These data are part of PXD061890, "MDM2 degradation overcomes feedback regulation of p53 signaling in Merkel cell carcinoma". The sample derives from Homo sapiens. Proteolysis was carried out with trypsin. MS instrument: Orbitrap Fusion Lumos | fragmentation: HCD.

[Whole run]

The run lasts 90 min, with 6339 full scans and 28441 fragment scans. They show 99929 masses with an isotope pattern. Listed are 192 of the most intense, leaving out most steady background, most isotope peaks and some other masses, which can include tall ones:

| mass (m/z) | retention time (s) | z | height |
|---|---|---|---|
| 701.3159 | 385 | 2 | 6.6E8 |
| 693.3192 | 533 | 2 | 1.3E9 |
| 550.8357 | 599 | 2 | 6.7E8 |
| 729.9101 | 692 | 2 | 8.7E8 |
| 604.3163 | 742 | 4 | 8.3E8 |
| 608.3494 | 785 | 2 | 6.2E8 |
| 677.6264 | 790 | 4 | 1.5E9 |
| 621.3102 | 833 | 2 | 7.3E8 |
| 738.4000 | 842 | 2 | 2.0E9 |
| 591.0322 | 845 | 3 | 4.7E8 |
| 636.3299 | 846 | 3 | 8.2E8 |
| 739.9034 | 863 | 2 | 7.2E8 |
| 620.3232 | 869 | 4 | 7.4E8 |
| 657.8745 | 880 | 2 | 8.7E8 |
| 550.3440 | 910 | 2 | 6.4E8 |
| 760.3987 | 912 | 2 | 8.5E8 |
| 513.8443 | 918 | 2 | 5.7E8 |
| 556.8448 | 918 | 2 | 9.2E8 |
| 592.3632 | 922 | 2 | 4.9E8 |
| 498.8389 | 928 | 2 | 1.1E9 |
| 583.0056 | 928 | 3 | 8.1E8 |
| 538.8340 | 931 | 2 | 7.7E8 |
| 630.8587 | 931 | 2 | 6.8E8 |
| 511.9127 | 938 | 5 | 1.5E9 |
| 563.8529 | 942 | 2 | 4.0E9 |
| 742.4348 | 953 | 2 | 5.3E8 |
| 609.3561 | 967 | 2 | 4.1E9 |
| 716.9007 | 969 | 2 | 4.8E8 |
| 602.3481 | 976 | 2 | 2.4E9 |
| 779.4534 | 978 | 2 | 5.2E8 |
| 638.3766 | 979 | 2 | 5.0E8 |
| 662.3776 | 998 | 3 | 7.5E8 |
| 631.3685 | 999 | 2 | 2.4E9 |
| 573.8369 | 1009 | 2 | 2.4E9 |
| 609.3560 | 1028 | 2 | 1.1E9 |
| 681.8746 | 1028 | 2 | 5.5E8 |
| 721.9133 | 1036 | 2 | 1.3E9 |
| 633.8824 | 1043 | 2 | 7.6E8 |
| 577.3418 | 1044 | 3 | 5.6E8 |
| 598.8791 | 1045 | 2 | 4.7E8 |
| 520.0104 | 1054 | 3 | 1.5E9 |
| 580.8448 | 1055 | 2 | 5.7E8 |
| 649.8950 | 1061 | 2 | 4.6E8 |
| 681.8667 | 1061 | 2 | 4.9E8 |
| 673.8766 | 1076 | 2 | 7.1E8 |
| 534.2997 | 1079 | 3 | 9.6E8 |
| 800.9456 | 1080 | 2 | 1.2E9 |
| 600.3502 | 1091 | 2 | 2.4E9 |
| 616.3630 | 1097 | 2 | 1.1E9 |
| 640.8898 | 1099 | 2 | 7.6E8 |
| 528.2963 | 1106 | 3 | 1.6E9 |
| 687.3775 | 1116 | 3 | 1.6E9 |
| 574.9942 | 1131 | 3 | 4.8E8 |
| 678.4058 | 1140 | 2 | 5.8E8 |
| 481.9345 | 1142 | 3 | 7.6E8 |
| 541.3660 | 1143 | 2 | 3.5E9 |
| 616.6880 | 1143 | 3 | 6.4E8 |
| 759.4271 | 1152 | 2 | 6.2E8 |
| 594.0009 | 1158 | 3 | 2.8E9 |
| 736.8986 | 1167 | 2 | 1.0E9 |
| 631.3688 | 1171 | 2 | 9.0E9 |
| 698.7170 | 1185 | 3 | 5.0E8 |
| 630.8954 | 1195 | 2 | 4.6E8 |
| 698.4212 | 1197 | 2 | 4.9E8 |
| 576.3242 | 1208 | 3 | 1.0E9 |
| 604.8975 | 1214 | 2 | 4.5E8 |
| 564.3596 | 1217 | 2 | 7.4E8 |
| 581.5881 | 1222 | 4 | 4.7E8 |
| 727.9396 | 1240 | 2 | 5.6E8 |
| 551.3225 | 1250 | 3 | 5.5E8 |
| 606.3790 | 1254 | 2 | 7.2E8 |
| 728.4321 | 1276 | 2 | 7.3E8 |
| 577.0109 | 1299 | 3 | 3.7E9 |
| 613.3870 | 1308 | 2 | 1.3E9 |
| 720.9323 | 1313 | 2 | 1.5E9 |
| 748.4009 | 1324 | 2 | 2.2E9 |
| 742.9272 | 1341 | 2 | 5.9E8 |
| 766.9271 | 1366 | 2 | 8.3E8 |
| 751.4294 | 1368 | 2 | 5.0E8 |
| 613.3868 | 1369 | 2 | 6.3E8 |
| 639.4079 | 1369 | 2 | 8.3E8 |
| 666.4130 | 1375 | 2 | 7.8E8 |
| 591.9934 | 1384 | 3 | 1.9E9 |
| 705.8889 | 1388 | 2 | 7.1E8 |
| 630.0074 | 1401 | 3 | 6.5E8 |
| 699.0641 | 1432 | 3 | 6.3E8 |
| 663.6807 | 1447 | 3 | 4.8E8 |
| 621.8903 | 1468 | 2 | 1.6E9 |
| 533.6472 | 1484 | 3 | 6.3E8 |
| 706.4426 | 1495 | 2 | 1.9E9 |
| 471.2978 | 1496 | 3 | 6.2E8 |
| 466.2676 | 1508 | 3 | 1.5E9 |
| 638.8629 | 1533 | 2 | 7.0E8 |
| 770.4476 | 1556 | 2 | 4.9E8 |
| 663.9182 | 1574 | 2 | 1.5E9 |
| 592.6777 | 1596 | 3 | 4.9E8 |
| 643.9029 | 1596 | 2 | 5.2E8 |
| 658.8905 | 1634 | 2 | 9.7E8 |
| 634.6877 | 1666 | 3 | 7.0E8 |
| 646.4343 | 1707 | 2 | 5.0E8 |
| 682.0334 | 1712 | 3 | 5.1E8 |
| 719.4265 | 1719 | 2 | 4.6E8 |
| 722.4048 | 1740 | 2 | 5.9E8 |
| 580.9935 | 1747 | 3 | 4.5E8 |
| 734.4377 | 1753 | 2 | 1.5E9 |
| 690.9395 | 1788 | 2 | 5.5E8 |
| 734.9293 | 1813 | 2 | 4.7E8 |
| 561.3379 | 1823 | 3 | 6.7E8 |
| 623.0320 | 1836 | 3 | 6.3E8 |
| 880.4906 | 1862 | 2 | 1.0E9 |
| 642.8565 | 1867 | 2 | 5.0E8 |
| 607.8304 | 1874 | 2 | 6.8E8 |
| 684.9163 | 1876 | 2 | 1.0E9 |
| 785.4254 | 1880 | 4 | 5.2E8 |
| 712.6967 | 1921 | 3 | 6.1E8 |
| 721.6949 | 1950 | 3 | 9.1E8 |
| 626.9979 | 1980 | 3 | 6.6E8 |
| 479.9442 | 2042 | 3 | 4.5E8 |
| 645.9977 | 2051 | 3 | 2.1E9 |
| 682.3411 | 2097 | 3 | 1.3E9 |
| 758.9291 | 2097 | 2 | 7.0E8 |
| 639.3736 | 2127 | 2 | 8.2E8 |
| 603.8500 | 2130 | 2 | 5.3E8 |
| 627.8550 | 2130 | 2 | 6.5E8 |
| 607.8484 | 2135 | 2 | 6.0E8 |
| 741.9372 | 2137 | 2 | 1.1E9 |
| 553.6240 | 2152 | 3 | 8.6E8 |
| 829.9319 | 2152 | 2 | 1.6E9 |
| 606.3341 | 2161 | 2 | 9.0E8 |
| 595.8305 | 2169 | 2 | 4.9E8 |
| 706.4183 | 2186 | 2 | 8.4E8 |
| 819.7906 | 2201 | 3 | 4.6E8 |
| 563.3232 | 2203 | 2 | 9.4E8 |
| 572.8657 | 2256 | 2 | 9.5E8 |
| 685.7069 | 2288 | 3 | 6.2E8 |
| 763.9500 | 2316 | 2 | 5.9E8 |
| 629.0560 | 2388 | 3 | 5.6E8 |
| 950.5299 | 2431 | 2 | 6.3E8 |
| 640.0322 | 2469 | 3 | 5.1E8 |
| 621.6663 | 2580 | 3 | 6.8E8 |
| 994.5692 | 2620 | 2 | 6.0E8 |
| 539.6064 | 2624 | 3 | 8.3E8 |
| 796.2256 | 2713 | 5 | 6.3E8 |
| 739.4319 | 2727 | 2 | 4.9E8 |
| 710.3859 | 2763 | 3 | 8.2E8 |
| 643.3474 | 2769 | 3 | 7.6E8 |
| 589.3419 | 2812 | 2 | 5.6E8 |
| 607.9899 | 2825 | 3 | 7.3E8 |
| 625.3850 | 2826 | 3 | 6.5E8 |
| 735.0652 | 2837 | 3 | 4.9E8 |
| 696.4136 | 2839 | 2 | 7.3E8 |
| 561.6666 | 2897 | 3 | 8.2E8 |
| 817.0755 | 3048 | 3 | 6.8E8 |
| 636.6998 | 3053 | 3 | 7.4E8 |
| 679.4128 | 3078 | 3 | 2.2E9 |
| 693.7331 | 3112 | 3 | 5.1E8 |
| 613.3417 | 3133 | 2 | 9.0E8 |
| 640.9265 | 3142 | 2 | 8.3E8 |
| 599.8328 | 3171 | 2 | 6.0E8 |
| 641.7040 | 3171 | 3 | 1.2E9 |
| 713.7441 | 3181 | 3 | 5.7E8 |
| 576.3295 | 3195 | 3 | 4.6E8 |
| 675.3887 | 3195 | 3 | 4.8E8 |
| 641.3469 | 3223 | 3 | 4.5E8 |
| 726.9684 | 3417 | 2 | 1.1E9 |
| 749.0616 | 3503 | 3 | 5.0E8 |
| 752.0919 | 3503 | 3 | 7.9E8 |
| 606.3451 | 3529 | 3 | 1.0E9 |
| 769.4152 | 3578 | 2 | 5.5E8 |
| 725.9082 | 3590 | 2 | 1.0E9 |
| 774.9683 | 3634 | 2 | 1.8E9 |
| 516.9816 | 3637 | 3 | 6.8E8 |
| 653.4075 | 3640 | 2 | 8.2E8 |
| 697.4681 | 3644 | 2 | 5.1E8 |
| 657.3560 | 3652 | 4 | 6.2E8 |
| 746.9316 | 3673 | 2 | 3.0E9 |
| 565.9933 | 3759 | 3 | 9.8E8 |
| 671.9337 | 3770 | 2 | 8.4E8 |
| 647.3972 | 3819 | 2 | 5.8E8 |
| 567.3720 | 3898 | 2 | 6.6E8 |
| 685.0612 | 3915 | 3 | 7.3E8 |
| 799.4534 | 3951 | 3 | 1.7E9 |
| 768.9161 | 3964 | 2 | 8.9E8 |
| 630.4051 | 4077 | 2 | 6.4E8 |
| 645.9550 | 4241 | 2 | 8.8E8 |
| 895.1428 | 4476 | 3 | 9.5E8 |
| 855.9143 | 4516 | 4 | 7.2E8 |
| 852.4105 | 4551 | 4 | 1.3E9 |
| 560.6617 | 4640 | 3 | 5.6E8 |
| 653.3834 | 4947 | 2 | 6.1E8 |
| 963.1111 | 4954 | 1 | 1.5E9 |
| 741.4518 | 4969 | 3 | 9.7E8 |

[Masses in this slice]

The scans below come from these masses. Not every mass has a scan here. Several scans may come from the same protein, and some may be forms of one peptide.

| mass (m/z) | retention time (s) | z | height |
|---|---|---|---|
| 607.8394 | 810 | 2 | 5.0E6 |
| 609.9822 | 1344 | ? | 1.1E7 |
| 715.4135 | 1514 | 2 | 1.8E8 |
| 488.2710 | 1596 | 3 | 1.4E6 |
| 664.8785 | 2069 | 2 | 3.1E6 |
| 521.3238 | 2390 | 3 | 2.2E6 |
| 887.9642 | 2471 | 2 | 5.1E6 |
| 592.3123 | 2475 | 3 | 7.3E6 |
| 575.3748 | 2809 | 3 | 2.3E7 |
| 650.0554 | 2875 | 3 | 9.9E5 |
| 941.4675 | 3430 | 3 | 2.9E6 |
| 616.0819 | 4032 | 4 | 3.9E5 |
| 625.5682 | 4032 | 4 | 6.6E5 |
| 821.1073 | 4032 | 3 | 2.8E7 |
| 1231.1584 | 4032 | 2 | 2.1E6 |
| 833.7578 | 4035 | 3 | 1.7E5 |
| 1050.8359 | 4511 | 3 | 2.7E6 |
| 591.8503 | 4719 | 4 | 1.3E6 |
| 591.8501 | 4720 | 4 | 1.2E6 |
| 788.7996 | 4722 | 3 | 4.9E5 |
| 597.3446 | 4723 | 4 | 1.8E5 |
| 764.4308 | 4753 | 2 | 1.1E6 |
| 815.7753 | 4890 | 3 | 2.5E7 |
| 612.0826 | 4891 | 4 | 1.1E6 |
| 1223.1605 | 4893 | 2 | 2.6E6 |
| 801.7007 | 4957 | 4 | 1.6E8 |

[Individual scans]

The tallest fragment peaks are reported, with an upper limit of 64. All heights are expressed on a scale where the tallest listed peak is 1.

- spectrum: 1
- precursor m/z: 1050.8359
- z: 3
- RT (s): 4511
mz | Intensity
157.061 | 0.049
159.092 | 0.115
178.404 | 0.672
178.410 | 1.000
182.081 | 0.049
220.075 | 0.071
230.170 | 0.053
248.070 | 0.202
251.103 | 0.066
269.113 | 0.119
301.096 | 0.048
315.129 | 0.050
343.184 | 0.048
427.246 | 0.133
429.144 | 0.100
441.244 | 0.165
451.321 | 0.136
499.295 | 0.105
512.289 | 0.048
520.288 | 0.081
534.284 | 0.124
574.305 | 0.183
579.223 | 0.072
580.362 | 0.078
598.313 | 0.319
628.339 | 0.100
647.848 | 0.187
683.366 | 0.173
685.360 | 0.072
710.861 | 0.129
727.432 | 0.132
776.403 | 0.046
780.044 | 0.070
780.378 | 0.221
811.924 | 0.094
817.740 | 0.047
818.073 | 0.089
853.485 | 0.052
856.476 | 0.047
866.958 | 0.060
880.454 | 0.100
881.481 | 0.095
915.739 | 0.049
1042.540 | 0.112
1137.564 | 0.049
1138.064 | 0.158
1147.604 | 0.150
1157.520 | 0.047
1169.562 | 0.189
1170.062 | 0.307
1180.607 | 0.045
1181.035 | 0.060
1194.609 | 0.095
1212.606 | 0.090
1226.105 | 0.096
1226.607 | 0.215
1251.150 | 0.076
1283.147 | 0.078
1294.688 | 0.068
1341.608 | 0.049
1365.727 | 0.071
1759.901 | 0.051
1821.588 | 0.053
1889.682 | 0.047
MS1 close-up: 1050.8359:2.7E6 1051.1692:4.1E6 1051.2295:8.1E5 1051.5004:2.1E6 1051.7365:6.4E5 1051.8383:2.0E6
Ions assigned: 159.092 = imm(W) | 182.081 = y_1 | 251.103 = y_2-H2O | 269.113 = y_2 | 343.184 = b_4++ | 429.144 = y_3 | 441.244 = b_6++ | 499.295 = b_2 | 534.284 = b_7++ | 579.223 = PM[Oxidation]YGN internal | 598.313 = b_8++ | 628.339 = b_3 | 647.848 = b_9++ | 683.366 = b_10++ | 685.360 = b_4 | 776.403 = b_11++ | 811.924 = b_12++ | 853.485 = a_6 | 880.454 = b_13++ | 881.481 = b_6 | 1169.562 = b_18++ | 1170.062 = b_18++ iso1 | 1226.105 = b_19++ | 1226.607 = b_19++ iso1 | 1294.688 = b_9 | 1365.727 = b_10 | 1759.901 = b_13
Top hit: [TMTpro]-GHEGPVWQVAWAHPM[Oxidation]YGNILASC[Carbamidomethyl]SY
Assignment confidence: probable

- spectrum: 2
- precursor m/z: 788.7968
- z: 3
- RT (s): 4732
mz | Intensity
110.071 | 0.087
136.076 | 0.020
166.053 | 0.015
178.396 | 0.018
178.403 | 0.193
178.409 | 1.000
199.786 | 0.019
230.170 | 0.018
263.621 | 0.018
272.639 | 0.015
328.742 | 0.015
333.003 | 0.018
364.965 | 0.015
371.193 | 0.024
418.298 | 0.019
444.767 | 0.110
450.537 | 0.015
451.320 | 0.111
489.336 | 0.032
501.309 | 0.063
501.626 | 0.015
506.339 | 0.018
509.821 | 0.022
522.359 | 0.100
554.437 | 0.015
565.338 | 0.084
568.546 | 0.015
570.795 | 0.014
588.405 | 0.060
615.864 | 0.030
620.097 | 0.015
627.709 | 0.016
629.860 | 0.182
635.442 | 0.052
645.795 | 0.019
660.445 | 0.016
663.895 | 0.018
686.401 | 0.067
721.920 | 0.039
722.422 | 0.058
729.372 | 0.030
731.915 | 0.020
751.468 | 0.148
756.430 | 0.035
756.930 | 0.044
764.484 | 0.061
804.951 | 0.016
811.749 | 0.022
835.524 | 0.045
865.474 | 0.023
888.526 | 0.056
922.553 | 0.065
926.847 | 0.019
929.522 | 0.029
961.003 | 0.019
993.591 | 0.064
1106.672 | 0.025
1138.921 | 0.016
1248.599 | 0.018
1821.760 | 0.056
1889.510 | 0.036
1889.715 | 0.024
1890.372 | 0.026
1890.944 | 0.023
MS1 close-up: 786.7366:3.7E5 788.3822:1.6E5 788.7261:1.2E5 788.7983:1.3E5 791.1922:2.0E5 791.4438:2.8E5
Ions assigned: 110.071 = imm(H) | 136.076 = imm(Y) | 371.193 = LQE internal | 418.298 = b_1 | 444.767 = b_5++ | 451.320 = y_1 | 489.336 = b_2 | 501.309 = b_6++ | 522.359 = y_2 | 565.338 = b_7++ | 588.405 = b_3 | 629.860 = b_8++ | 635.442 = y_3 | 686.401 = b_9++ | 721.920 = b_10++ | 722.422 = b_10++ iso1 | 751.468 = b_4 | 756.430 = b_11-H2O++ | 756.930 = b_11-NH3++ | 764.484 = y_4 | 835.524 = y_5 | 865.474 = b_13++ | 888.526 = b_5 | 922.553 = y_6 | 929.522 = y_14-H2O++ | 993.591 = y_7 | 1106.672 = y_8
Top hit: [TMTpro]-IAVYHLQELASAELAK[TMTpro]
Assignment confidence: secure

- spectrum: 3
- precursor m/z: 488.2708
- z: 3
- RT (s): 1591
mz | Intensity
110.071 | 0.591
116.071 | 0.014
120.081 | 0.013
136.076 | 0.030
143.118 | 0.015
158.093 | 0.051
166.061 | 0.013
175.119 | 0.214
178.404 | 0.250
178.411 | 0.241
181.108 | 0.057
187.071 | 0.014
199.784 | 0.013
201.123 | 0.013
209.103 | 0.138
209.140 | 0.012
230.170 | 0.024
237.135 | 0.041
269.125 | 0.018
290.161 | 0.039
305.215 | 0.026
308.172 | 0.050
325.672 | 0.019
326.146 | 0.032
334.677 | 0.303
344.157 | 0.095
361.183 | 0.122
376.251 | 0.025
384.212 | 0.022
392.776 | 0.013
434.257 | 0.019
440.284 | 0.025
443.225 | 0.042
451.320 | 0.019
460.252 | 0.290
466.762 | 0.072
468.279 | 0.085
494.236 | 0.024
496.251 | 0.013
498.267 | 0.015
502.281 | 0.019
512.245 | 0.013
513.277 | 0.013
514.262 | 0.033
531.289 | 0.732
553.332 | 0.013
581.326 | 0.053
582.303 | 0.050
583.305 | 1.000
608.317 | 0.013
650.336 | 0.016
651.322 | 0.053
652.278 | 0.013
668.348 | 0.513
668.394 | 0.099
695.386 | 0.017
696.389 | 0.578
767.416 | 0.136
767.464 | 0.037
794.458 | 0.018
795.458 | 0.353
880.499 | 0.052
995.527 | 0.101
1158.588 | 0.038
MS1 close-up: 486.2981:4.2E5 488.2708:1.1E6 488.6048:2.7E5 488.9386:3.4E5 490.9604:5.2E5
Ions assigned: 110.071 = imm(H) | 136.076 = imm(Y) | 158.093 = y_1-NH3 | 175.119 = y_1 | 181.108 = HA-CO internal | 187.071 = GE internal | 209.103 = HA internal | 209.140 = VH-CO internal | 237.135 = VH internal | 305.215 = intact tag | 308.172 = VHA internal | 325.672 = y_6-H2O++ | 334.677 = y_6++ | 344.157 = y_3-NH3 | 361.183 = y_3 | 384.212 = y_7++ | 440.284 = a_1 | 443.225 = y_4-NH3 | 460.252 = y_4 | 466.762 = b_5++ | 468.279 = b_1 | 498.267 = y_9++ | 502.281 = b_6++ | 513.277 = y_5-H2O | 514.262 = y_5-NH3 | 531.289 = y_5 | 583.305 = b_2 | 650.336 = y_6-H2O | 651.322 = y_6-NH3 | 668.348 = y_6 | 668.394 = a_3 | 696.389 = b_3 | 767.416 = y_7 | 767.464 = a_4 | 795.458 = b_4 | 880.499 = y_8 | 995.527 = y_9
Top hit: [TMTpro]-YDIVHAVGER
Assignment confidence: secure

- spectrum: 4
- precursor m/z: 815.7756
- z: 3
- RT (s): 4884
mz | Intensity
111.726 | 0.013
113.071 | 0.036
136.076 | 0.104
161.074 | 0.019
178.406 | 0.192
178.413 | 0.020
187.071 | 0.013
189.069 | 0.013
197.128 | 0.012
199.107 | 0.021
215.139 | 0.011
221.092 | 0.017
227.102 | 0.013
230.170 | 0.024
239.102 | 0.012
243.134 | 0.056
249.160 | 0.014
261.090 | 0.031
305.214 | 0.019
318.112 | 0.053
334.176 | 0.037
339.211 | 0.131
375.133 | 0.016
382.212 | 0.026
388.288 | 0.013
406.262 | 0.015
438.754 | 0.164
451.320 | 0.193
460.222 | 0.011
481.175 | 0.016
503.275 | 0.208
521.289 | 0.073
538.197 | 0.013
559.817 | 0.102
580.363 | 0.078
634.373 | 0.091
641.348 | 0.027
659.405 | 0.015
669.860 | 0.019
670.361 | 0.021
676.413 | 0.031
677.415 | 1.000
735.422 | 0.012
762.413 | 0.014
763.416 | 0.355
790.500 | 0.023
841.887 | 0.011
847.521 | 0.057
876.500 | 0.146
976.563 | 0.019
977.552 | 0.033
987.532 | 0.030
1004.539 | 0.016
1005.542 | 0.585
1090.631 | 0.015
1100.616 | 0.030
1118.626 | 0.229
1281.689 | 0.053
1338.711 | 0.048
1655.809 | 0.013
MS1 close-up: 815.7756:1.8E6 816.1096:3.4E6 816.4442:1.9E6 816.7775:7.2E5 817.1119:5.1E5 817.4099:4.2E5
Ions assigned: 136.076 = imm(Y) | 161.074 = GM-CO internal | 187.071 = EG internal | 189.069 = GM internal | 199.107 = PE-CO internal | 215.139 = IE-CO internal | 221.092 = YG internal | 227.102 = PE internal | 243.134 = IE internal | 261.090 = ME internal | 305.214 = intact tag | 318.112 = GME internal | 334.176 = IYG internal | 339.211 = y_3++ | 375.133 = GMEG internal | 406.262 = b_1 | 451.320 = y_1 | 481.175 = YGME internal | 503.275 = b_2-H2O | 521.289 = b_2 | 580.363 = y_2 | 634.373 = b_3 | 659.405 = y_3-H2O | 677.415 = y_3 | 735.422 = a_4 | 763.416 = b_4 | 790.500 = y_4 | 847.521 = y_5 | 876.500 = b_5 | 976.563 = y_6 | 977.552 = a_6 | 987.532 = b_6-H2O | 1005.542 = b_6 | 1090.631 = a_7 | 1100.616 = b_7-H2O | 1118.626 = b_7 | 1281.689 = b_8 | 1338.711 = b_9 | 1655.809 = b_12
Top hit: [TMTpro]-TDIELEIYGMEGIPEK[TMTpro]
Assignment confidence: secure

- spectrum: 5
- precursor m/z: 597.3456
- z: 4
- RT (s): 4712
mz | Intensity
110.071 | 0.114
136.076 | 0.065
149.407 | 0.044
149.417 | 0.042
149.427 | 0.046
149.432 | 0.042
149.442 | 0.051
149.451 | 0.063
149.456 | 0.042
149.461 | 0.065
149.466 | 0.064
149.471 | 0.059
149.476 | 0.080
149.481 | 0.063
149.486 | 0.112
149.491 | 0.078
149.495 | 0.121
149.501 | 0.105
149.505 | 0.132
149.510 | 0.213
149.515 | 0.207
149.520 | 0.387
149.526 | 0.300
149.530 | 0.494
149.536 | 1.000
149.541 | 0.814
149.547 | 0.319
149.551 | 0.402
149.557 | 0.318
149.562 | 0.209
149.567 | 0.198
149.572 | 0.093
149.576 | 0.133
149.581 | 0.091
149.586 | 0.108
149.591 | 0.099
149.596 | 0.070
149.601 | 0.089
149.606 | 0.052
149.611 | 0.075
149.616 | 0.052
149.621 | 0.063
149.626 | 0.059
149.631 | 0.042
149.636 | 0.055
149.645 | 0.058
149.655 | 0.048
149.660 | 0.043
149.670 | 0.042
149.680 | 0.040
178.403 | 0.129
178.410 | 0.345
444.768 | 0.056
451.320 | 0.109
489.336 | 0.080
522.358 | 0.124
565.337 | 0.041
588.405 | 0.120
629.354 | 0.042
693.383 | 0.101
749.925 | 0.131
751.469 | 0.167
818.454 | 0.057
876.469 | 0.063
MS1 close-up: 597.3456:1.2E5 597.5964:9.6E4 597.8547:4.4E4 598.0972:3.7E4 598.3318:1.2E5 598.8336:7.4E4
Ions assigned: 110.071 = imm(H) | 136.076 = imm(Y) | 444.768 = b_5++ | 451.320 = y_1 | 489.336 = b_2 | 522.358 = y_2 | 565.337 = b_7++ | 588.405 = b_3 | 629.354 = y_9++ | 693.383 = y_10++ | 749.925 = y_11++ | 751.469 = b_4 | 818.454 = y_12++ | 876.469 = b_13++
Top hit: [TMTpro]-IAVYHLQELASAELAK[TMTpro] + a sodium ion in place of a proton (+21.982 Da) (site open)
Assignment confidence: uncertain

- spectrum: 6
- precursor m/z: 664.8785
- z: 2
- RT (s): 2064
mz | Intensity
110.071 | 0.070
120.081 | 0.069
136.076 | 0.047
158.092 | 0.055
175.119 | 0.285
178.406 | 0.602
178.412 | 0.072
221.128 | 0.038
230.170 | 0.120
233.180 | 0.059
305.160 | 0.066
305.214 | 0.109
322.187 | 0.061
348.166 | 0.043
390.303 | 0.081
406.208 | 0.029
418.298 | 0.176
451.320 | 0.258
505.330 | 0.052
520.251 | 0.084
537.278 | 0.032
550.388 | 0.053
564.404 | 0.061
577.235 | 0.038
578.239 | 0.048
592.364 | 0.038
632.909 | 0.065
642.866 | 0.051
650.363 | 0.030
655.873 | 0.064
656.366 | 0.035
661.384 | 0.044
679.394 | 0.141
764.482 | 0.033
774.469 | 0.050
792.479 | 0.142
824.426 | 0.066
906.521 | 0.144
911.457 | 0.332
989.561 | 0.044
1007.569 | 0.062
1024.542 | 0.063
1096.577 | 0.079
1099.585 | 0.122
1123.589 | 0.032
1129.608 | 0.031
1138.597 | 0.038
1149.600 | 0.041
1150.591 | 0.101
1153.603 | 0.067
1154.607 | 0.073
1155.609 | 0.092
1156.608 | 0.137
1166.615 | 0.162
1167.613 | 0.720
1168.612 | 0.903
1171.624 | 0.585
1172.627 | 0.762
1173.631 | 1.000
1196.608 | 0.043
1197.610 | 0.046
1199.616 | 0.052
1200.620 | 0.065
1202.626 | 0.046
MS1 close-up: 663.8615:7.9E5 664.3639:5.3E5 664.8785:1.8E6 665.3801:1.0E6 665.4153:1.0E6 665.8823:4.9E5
Ions assigned: 120.081 = imm(F) | 158.092 = y_1-NH3 | 175.119 = y_1 | 305.160 = y_2-NH3 | 305.214 = intact tag | 322.187 = y_2 | 390.303 = a_1 | 406.208 = y_3-NH3 | 418.298 = b_1 | 505.330 = b_2 | 520.251 = y_4-NH3 | 537.278 = y_4 | 592.364 = b_3 | 650.363 = y_5 | 655.873 = parent-H2O++ | 656.366 = parent-NH3++ | 661.384 = b_4-H2O | 679.394 = b_4 | 764.482 = a_5 | 774.469 = b_5-H2O | 792.479 = b_5 | 824.426 = y_7 | 906.521 = b_6 | 911.457 = y_8 | 989.561 = b_7-H2O | 1007.569 = b_7
Top hit: [TMTpro]-ISSSLNTFR
Assignment confidence: secure

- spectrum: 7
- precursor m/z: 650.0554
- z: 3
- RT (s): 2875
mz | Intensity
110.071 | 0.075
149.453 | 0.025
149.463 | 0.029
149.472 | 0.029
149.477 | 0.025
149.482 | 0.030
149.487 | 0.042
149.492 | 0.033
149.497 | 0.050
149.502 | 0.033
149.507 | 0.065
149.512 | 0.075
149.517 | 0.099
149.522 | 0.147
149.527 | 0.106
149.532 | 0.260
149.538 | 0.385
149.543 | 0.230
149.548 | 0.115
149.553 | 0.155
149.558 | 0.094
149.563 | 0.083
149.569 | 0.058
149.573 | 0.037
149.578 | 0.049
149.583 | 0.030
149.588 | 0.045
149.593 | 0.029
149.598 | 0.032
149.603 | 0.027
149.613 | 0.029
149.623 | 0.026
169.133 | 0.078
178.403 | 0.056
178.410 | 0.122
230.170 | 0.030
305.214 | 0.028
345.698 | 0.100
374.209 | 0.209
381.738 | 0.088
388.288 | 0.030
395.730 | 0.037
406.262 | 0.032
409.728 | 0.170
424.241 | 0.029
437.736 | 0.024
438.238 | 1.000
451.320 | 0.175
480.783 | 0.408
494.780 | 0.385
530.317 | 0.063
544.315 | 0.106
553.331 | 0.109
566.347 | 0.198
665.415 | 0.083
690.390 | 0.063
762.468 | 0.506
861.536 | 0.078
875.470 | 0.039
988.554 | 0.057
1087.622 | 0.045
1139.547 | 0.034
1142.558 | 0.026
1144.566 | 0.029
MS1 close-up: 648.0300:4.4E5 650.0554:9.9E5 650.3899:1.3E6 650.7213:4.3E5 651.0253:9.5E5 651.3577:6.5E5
Ions assigned: 110.071 = imm(H) | 305.214 = intact tag | 345.698 = b_3++ | 374.209 = b_4++ | 381.738 = y_4++ | 406.262 = b_1 | 409.728 = b_5++ | 438.238 = b_6++ | 451.320 = y_1 | 494.780 = b_7++ | 544.315 = b_8++ | 553.331 = b_2 | 566.347 = y_2 | 665.415 = y_3 | 690.390 = b_3 | 762.468 = y_4 | 861.536 = y_5 | 875.470 = b_6 | 988.554 = b_7 | 1087.622 = b_8
Top hit: [TMTpro]-TFHGAGLVVPVDK[TMTpro]
Assignment confidence: secure

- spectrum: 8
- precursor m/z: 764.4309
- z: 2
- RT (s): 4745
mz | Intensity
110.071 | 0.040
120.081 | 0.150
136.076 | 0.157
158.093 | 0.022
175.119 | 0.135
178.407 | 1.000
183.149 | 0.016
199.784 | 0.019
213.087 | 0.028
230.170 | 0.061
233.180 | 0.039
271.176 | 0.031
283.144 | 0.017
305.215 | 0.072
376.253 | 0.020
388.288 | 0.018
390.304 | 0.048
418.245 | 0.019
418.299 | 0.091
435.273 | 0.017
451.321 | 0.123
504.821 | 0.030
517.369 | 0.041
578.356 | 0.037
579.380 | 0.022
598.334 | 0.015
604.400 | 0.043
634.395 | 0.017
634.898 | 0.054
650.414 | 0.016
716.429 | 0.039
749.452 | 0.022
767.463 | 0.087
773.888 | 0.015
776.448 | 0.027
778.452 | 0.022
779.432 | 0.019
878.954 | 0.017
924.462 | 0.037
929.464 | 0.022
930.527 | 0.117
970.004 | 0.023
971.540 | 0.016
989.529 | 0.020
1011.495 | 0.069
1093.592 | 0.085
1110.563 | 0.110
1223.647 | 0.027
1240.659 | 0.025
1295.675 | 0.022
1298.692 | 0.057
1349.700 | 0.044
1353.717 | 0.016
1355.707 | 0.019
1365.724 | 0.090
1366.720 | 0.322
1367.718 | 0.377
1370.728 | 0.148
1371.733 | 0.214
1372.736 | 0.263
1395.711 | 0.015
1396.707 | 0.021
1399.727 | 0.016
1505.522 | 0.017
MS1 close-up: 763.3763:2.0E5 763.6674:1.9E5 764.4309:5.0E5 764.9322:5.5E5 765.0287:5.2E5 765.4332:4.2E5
Ions assigned: 120.081 = imm(F) | 136.076 = imm(Y) | 158.093 = y_1-NH3 | 175.119 = y_1 | 271.176 = y_2-NH3 | 305.215 = intact tag | 390.304 = a_1 | 418.245 = y_3-NH3 | 418.299 = b_1 | 435.273 = y_3 | 517.369 = b_2 | 598.334 = y_4 | 604.400 = b_3 | 749.452 = b_4-H2O | 767.463 = b_4 | 924.462 = y_6 | 930.527 = b_5 | 1011.495 = y_7 | 1093.592 = b_6 | 1110.563 = y_8 | 1240.659 = b_7
Top hit: [TMTpro]-LVSYYYFLR
Assignment confidence: secure

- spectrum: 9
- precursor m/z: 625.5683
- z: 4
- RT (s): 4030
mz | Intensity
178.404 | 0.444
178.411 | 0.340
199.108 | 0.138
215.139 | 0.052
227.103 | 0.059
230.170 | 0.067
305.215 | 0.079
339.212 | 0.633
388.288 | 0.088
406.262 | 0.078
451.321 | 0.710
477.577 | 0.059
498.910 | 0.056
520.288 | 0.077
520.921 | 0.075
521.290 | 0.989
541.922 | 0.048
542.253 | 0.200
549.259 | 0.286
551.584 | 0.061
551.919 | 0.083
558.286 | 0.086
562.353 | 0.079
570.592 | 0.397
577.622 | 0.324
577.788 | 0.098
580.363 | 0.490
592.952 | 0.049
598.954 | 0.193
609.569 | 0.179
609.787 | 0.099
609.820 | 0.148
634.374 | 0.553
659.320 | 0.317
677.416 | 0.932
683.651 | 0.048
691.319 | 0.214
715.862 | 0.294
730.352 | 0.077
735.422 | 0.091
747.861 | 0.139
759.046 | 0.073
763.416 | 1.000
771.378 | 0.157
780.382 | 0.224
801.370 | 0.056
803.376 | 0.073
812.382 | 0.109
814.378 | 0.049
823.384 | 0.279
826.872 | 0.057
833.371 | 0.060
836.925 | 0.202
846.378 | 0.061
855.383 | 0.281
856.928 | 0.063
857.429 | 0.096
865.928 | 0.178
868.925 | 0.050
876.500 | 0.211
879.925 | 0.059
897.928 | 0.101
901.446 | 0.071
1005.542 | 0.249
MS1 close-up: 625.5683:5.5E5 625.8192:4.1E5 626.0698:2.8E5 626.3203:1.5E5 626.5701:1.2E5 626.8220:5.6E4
Relative to scan 4, the neutral mass is about 53.94 Da heavier. Recurring here: that scan's b_3, b_4, b_5, b_6, y_1, y_2, y_3 and y_3++.
Ions assigned: 199.108 = PE-CO internal | 227.103 = PE internal | 305.215 = intact tag | 339.212 = y_3++ | 406.262 = b_1 | 451.321 = y_1 | 521.290 = b_2 | 562.353 = y_2-H2O | 577.788 = y_8-CH4SO++ | 580.363 = y_2 | 609.569 = parent-CH4SO++++ | 609.787 = y_8++ | 609.820 = parent-CH4SO++++ iso1 | 634.374 = b_3 | 659.320 = y_9-CH4SO++ | 677.416 = y_3 | 691.319 = y_9++ | 715.862 = y_10-CH4SO++ | 735.422 = a_4 | 747.861 = y_10++ | 763.416 = b_4 | 780.382 = y_11-CH4SO++ | 803.376 = y_11-H2O++ | 812.382 = y_11++ | 836.925 = y_12-CH4SO++ | 868.925 = y_12++ | 876.500 = b_5 | 1005.542 = b_6
Top hit: [TMTpro]-TDIELEIYGM[Oxidation]EGIPEK[TMTpro] + a calcium ion in place of two protons (+37.947 Da) (site open)
Assignment confidence: probable

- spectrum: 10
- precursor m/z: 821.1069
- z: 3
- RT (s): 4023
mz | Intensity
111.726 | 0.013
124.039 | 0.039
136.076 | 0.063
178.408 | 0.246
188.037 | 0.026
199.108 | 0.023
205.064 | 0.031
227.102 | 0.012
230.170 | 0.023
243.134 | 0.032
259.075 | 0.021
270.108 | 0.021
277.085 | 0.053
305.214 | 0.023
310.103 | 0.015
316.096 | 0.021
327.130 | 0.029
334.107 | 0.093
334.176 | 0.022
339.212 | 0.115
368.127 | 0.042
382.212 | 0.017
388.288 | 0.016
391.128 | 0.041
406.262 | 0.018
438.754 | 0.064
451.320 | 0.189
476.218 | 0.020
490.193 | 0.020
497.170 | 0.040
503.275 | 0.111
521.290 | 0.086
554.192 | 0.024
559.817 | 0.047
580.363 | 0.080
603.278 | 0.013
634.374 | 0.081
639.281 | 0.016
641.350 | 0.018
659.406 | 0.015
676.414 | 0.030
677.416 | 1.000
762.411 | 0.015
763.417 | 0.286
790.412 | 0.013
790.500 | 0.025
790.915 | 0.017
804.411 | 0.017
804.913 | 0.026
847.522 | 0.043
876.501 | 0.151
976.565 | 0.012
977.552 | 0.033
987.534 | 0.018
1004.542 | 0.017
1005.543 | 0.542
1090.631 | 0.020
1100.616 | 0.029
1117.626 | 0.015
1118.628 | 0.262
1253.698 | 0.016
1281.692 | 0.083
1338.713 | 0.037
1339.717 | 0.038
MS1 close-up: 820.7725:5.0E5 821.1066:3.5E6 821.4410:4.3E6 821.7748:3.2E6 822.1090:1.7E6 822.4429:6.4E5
Relative to scan 4, this peptide measures about 15.99 Da heavier. The peaks in common include that scan's b_9, y_1, y_2, y_3, y_3++, y_4, y_5 and y_6.
Ions assigned: 136.076 = imm(Y) | 199.108 = PE-CO internal | 205.064 = GM[Oxidation] internal | 227.102 = PE internal | 243.134 = IE internal | 259.075 = M[Oxidation]E-H2O internal | 277.085 = M[Oxidation]E internal | 305.214 = intact tag | 316.096 = GM[Oxidation]E-H2O internal | 334.107 = GM[Oxidation]E internal | 334.176 = IYG internal | 339.212 = y_3++ | 368.127 = YGM[Oxidation] internal | 391.128 = GM[Oxidation]EG internal | 406.262 = b_1 | 451.320 = y_1 | 497.170 = YGM[Oxidation]E internal | 503.275 = b_2-H2O | 521.290 = b_2 | 580.363 = y_2 | 634.374 = b_3 | 659.406 = y_3-H2O | 677.416 = y_3 | 763.417 = b_4 | 790.500 = y_4 | 847.522 = y_5 | 876.501 = b_5 | 976.565 = y_6 | 977.552 = a_6 | 987.534 = b_6-H2O | 1005.543 = b_6 | 1090.631 = a_7 | 1100.616 = b_7-H2O | 1118.628 = b_7 | 1253.698 = a_8 | 1281.692 = b_8 | 1338.713 = b_9 | 1339.717 = b_9 iso1
Top hit: [TMTpro]-TDIELEIYGM[Oxidation]EGIPEK[TMTpro]
Assignment confidence: secure

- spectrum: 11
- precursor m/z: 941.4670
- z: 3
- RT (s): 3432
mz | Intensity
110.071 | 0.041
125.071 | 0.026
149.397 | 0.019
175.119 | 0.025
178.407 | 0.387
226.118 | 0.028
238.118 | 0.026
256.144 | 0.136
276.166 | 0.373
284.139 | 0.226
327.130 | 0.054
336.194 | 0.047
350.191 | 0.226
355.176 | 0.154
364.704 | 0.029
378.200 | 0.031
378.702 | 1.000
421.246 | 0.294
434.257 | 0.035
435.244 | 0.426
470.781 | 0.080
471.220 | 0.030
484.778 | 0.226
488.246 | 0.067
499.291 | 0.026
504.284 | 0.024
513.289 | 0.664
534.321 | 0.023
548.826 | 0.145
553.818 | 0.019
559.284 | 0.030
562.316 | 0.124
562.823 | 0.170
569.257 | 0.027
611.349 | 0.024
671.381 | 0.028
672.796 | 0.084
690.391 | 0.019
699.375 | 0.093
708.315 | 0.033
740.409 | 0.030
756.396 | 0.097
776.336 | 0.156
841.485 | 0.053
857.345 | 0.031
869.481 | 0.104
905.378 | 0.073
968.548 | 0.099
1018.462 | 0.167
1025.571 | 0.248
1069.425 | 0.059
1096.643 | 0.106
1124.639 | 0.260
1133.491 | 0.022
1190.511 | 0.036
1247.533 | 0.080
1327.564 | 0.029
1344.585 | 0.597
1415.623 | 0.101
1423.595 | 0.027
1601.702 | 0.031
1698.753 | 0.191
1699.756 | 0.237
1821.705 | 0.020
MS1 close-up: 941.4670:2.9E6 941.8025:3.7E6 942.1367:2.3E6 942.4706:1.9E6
Ions assigned: 110.071 = imm(H) | 175.119 = y_1 | 226.118 = APG internal | 256.144 = PW-CO internal | 276.166 = y_2 | 284.139 = PW internal | 327.130 = PGGD internal | 350.191 = b_4++ | 355.176 = PWA internal | 378.702 = b_5++ | 434.257 = b_1 | 435.244 = b_6++ | 471.220 = y_4-NH3 | 484.778 = b_7++ | 488.246 = y_4 | 504.284 = b_8-H2O++ | 513.289 = b_8++ | 534.321 = a_3 | 553.818 = b_9-H2O++ | 559.284 = y_5 | 562.316 = b_3 | 562.823 = b_9++ | 569.257 = PGGDLE internal | 611.349 = b_10++ | 671.381 = a_4 | 672.796 = y_13++ | 699.375 = b_4 | 708.315 = y_14++ | 756.396 = b_5 | 776.336 = y_7 | 841.485 = a_6 | 869.481 = b_6 | 905.378 = y_8 | 968.548 = b_7 | 1018.462 = y_9 | 1025.571 = b_8 | 1096.643 = a_9 | 1124.639 = b_9 | 1133.491 = y_10 | 1190.511 = y_11 | 1247.533 = y_12 | 1327.564 = y_13-NH3 | 1344.585 = y_13 | 1415.623 = y_14 | 1601.702 = y_15 | 1698.753 = y_16 | 1699.756 = y_16 iso1
Top hit: [TMTpro]-EGAHGLVGVPWAPGGDLEGC[Carbamidomethyl]APDTR
Assignment confidence: secure

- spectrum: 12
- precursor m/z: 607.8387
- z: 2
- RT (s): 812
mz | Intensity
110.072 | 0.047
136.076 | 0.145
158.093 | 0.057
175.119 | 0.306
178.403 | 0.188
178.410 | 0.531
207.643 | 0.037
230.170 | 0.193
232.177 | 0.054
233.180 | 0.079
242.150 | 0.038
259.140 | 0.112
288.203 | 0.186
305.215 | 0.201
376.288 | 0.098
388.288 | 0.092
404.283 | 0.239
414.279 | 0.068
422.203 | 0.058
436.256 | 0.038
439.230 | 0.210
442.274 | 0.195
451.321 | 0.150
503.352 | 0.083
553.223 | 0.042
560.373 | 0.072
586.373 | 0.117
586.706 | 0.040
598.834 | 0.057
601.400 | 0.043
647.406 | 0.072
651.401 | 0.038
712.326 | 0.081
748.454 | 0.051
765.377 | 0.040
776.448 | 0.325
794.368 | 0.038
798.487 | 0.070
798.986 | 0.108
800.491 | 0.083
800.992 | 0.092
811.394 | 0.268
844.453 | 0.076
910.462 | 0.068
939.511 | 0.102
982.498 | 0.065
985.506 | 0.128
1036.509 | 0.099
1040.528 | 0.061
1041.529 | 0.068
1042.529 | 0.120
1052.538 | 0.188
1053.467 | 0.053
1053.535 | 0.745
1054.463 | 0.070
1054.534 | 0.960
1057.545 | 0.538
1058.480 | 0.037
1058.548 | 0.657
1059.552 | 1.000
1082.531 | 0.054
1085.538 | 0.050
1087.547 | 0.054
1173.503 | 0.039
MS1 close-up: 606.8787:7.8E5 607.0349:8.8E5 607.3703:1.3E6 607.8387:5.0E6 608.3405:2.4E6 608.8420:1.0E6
Ions assigned: 136.076 = imm(Y) | 158.093 = y_1-NH3 | 175.119 = y_1 | 259.140 = y_2-NH3 | 305.215 = intact tag | 376.288 = a_1 | 404.283 = b_1 | 422.203 = y_3-NH3 | 439.230 = y_3 | 503.352 = b_2 | 560.373 = b_3 | 598.834 = parent-H2O++ | 647.406 = b_4 | 712.326 = y_6 | 748.454 = a_5 | 776.448 = b_5 | 794.368 = y_7-NH3 | 811.394 = y_7 | 939.511 = b_6
Top hit: [TMTpro]-VVGSEYTR
Assignment confidence: secure

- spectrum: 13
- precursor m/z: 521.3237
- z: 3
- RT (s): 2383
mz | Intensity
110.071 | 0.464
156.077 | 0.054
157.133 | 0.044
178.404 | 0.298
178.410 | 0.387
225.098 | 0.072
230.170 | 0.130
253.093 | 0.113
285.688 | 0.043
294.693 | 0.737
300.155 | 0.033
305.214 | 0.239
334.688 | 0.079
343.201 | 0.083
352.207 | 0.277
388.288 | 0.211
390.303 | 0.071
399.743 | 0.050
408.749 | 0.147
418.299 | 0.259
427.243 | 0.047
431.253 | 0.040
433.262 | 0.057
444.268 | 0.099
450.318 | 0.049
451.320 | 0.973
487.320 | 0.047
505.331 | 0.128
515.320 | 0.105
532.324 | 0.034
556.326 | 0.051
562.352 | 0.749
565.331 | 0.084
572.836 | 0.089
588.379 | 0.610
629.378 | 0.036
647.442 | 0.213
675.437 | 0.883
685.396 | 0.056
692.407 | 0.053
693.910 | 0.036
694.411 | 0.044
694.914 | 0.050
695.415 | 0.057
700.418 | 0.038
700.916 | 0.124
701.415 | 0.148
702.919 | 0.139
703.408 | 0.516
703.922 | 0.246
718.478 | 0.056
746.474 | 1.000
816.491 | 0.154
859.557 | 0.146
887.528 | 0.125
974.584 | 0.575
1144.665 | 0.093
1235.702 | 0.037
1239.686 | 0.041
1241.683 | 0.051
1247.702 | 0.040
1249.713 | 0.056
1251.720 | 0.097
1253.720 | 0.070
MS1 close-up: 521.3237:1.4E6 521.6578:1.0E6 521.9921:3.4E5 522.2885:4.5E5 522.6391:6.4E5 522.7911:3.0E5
Ions assigned: 110.071 = imm(H) | 225.098 = DH-CO internal | 253.093 = DH internal | 294.693 = y_2++ | 300.155 = ALD internal | 305.214 = intact tag | 343.201 = y_3-H2O++ | 352.207 = y_3++ | 390.303 = a_1 | 399.743 = y_4-H2O++ | 408.749 = y_4++ | 418.299 = b_1 | 444.268 = y_5++ | 451.320 = y_1 | 487.320 = b_2-H2O | 505.331 = b_2 | 515.320 = parent-H2O+++ | 556.326 = b_8++ | 562.352 = b_3 | 572.836 = y_8++ | 588.379 = y_2 | 647.442 = a_4 | 675.437 = b_4 | 685.396 = y_3-H2O | 703.408 = y_3 | 718.478 = a_5 | 746.474 = b_5 | 816.491 = y_4 | 859.557 = b_6 | 887.528 = y_5 | 974.584 = b_7 | 1144.665 = y_8
Top hit: [TMTpro]-LSGLALDHK[TMTpro]
Assignment confidence: secure

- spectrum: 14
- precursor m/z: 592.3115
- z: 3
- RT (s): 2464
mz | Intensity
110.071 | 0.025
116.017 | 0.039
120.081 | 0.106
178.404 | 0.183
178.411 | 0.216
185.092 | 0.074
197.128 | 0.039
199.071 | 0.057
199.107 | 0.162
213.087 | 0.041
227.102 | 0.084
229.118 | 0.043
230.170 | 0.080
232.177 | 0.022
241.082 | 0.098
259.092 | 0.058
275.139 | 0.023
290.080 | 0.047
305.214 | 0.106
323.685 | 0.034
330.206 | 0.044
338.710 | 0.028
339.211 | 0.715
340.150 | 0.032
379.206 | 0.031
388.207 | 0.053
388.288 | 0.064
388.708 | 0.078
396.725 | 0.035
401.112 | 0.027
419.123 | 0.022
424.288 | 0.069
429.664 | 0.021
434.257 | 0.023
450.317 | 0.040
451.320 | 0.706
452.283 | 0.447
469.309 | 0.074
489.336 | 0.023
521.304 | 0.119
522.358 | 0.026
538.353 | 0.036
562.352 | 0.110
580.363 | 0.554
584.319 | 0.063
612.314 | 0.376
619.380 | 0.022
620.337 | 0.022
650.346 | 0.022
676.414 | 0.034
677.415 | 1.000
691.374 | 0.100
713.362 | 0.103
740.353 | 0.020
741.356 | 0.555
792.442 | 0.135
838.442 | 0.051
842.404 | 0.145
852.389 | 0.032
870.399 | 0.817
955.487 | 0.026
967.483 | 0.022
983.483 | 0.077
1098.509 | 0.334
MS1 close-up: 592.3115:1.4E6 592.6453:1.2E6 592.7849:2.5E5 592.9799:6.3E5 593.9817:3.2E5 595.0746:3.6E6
Ions assigned: 120.081 = imm(F) | 185.092 = DP-CO internal | 199.107 = PE-CO internal | 213.087 = DP internal | 227.102 = PE internal | 229.118 = LD internal | 241.082 = EE-H2O internal | 259.092 = EE internal | 290.080 = C[Carbamidomethyl]E internal | 305.214 = intact tag | 330.206 = y_3-H2O++ | 339.211 = y_3++ | 396.725 = y_4++ | 401.112 = C[Carbamidomethyl]EE-H2O internal | 419.123 = C[Carbamidomethyl]EE internal | 424.288 = a_1 | 451.320 = y_1 | 452.283 = b_1 | 562.352 = y_2-H2O | 580.363 = y_2 | 584.319 = a_2 | 612.314 = b_2 | 677.415 = y_3 | 713.362 = a_3 | 741.356 = b_3 | 792.442 = y_4 | 842.404 = a_4 | 852.389 = b_4-H2O | 870.399 = b_4 | 955.487 = a_5 | 983.483 = b_5 | 1098.509 = b_6
Top hit: [TMTpro]-FC[Carbamidomethyl]EELDPEK[TMTpro]
Assignment confidence: secure

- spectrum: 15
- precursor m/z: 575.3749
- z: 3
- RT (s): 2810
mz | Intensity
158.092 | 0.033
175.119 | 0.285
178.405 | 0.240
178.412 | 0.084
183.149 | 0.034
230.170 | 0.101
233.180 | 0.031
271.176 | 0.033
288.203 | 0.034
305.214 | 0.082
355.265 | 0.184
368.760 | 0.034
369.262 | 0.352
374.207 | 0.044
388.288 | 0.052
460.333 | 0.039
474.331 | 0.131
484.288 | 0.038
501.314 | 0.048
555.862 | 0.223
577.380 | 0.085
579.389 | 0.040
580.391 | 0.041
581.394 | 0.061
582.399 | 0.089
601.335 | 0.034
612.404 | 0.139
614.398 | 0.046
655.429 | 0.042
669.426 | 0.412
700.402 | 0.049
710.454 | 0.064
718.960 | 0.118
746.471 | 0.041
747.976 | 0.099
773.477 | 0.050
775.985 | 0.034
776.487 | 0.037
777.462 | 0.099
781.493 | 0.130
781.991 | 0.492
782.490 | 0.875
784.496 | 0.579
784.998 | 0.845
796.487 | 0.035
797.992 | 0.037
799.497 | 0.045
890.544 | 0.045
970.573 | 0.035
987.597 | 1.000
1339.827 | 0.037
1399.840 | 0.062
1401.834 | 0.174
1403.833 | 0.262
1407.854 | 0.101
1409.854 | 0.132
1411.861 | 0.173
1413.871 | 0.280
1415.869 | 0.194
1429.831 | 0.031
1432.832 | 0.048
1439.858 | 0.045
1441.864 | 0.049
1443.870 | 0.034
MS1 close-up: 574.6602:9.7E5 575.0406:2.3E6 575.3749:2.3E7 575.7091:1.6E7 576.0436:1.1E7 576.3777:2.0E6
Ions assigned: 158.092 = y_1-NH3 | 175.119 = y_1 | 271.176 = y_2-NH3 | 288.203 = y_2 | 305.214 = intact tag | 369.262 = b_1++ | 374.207 = PIY internal | 474.331 = b_3++ | 484.288 = y_4-NH3 | 501.314 = y_4 | 555.862 = b_4++ | 601.335 = PIYIN internal | 612.404 = b_5++ | 614.398 = y_5 | 669.426 = b_6++ | 700.402 = PIYINV internal | 710.454 = b_7-NH3++ | 718.960 = b_7++ | 777.462 = y_6 | 890.544 = y_7 | 970.573 = y_8-NH3 | 987.597 = y_8
Top hit: [TMTpro]-K[TMTpro]PIYINVIR
Assignment confidence: secure

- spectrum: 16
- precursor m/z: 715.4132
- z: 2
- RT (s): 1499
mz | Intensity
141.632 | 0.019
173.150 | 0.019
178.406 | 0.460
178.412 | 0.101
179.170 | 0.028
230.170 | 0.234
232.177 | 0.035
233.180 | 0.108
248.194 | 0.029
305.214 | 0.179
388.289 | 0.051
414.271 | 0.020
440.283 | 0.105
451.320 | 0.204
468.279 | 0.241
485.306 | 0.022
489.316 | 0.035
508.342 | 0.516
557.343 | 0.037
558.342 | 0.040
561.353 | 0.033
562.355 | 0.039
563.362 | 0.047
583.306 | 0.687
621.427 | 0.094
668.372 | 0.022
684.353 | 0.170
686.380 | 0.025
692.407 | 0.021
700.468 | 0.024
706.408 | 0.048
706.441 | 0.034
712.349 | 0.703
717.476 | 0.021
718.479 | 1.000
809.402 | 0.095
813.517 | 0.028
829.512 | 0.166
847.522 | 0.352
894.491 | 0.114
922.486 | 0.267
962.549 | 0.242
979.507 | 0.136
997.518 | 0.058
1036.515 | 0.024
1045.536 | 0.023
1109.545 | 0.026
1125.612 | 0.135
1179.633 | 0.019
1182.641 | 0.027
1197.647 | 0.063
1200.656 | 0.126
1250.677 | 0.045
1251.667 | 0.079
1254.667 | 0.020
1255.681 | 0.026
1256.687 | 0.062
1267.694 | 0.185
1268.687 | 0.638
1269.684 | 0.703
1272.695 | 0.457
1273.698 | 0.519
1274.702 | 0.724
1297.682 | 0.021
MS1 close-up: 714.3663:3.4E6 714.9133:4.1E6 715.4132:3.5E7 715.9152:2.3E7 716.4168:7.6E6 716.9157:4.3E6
Ions assigned: 305.214 = intact tag | 440.283 = a_1 | 451.320 = y_1 | 468.279 = b_1 | 508.342 = y_2 | 583.306 = b_2 | 621.427 = y_3 | 684.353 = a_3 | 700.468 = y_4-H2O | 706.408 = parent-H2O++ | 712.349 = b_3 | 718.479 = y_4 | 809.402 = b_4 | 829.512 = y_5-H2O | 847.522 = y_5 | 894.491 = a_5 | 922.486 = b_5 | 962.549 = y_6 | 979.507 = b_6
Top hit: [TMTpro]-YDEPLGK[TMTpro]
Assignment confidence: secure

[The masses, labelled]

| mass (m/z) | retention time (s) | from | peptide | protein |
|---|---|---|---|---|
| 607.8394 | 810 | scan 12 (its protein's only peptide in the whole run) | [TMTpro]-VVGSEYTR | MAU2 (rests on one peptide) |
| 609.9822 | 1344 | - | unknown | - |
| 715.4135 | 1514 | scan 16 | [TMTpro]-YDEPLGK[TMTpro] | TBCB |
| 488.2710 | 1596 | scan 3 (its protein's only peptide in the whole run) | [TMTpro]-YDIVHAVGER | KIAA1671 (rests on one peptide) |
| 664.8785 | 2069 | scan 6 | [TMTpro]-ISSSLNTFR | TBCB |
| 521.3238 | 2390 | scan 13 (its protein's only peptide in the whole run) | [TMTpro]-LSGLALDHK[TMTpro] | SLC43A1 (rests on one peptide) |
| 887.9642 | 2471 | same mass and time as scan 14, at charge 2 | [TMTpro]-FC[Carbamidomethyl]EELDPEK[TMTpro] | HPF1 |
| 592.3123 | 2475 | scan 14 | [TMTpro]-FC[Carbamidomethyl]EELDPEK[TMTpro] | HPF1 |
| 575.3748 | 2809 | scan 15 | [TMTpro]-K[TMTpro]PIYINVIR | HS2ST1 |
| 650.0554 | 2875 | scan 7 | [TMTpro]-TFHGAGLVVPVDK[TMTpro] | HPF1 |
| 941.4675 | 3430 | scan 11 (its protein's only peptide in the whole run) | [TMTpro]-EGAHGLVGVPWAPGGDLEGC[Carbamidomethyl]APDTR | RNF149 (rests on one peptide) |
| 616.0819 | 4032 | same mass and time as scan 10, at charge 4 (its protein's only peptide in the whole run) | [TMTpro]-TDIELEIYGM[Oxidation]EGIPEK[TMTpro] | ZNF207 (rests on one peptide) |
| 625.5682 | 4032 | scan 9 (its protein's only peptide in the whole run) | [TMTpro]-TDIELEIYGM[Oxidation]EGIPEK[TMTpro] with a calcium ion in place of two protons (+37.947 Da); the site is not settled | ZNF207 (rests on one peptide) |
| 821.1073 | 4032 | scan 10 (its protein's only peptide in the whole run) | [TMTpro]-TDIELEIYGM[Oxidation]EGIPEK[TMTpro] | ZNF207 (rests on one peptide) |
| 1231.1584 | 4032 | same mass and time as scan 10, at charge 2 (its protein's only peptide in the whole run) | [TMTpro]-TDIELEIYGM[Oxidation]EGIPEK[TMTpro] | ZNF207 (rests on one peptide) |
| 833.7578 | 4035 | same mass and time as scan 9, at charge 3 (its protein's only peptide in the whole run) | [TMTpro]-TDIELEIYGM[Oxidation]EGIPEK[TMTpro], carrying a calcium ion in place of two protons (+37.947 Da) at an undetermined site | ZNF207 (rests on one peptide) |
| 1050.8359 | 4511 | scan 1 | [TMTpro]-GHEGPVWQVAWAHPM[Oxidation]YGNILASC[Carbamidomethyl]SY | SEC13 |
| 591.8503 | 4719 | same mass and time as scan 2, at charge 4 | [TMTpro]-IAVYHLQELASAELAK[TMTpro] | ZNF512 |
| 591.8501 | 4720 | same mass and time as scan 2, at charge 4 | [TMTpro]-IAVYHLQELASAELAK[TMTpro] | ZNF512 |
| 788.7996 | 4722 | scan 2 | [TMTpro]-IAVYHLQELASAELAK[TMTpro] | ZNF512 |
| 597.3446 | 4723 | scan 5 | [TMTpro]-IAVYHLQELASAELAK[TMTpro] and a sodium ion in place of a proton (+21.982 Da), position not fixed by the fragments (only a guess) | ZNF512, if the peptide is right |
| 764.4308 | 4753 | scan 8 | [TMTpro]-LVSYYYFLR | HS2ST1 |
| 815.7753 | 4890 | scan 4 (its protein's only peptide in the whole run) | [TMTpro]-TDIELEIYGMEGIPEK[TMTpro] | ZNF207 (rests on one peptide) |
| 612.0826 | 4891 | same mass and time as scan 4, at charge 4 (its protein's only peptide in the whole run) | [TMTpro]-TDIELEIYGMEGIPEK[TMTpro] | ZNF207 (rests on one peptide) |
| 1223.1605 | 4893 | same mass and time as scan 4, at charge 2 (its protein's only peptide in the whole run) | [TMTpro]-TDIELEIYGMEGIPEK[TMTpro] | ZNF207 (rests on one peptide) |
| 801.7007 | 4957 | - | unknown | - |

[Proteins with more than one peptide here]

- Scans 6 and 16: 2 peptides of Tubulin-folding cofactor B (TBCB, Q99426). These scans cover residues 15-23 and 197-203 of its 244 residues.
- Scans 7 and 14: 2 peptides of Histone PARylation factor 1 (HPF1, Q9NWY4). These scans cover residues 59-67 and 221-233 of its 346 residues.
- Scans 8 and 15: 2 peptides of Heparan sulfate 2-O-sulfotransferase 1 (HS2ST1, Q7LGA3). These scans cover residues 156-164 and 170-178 of its 356 residues.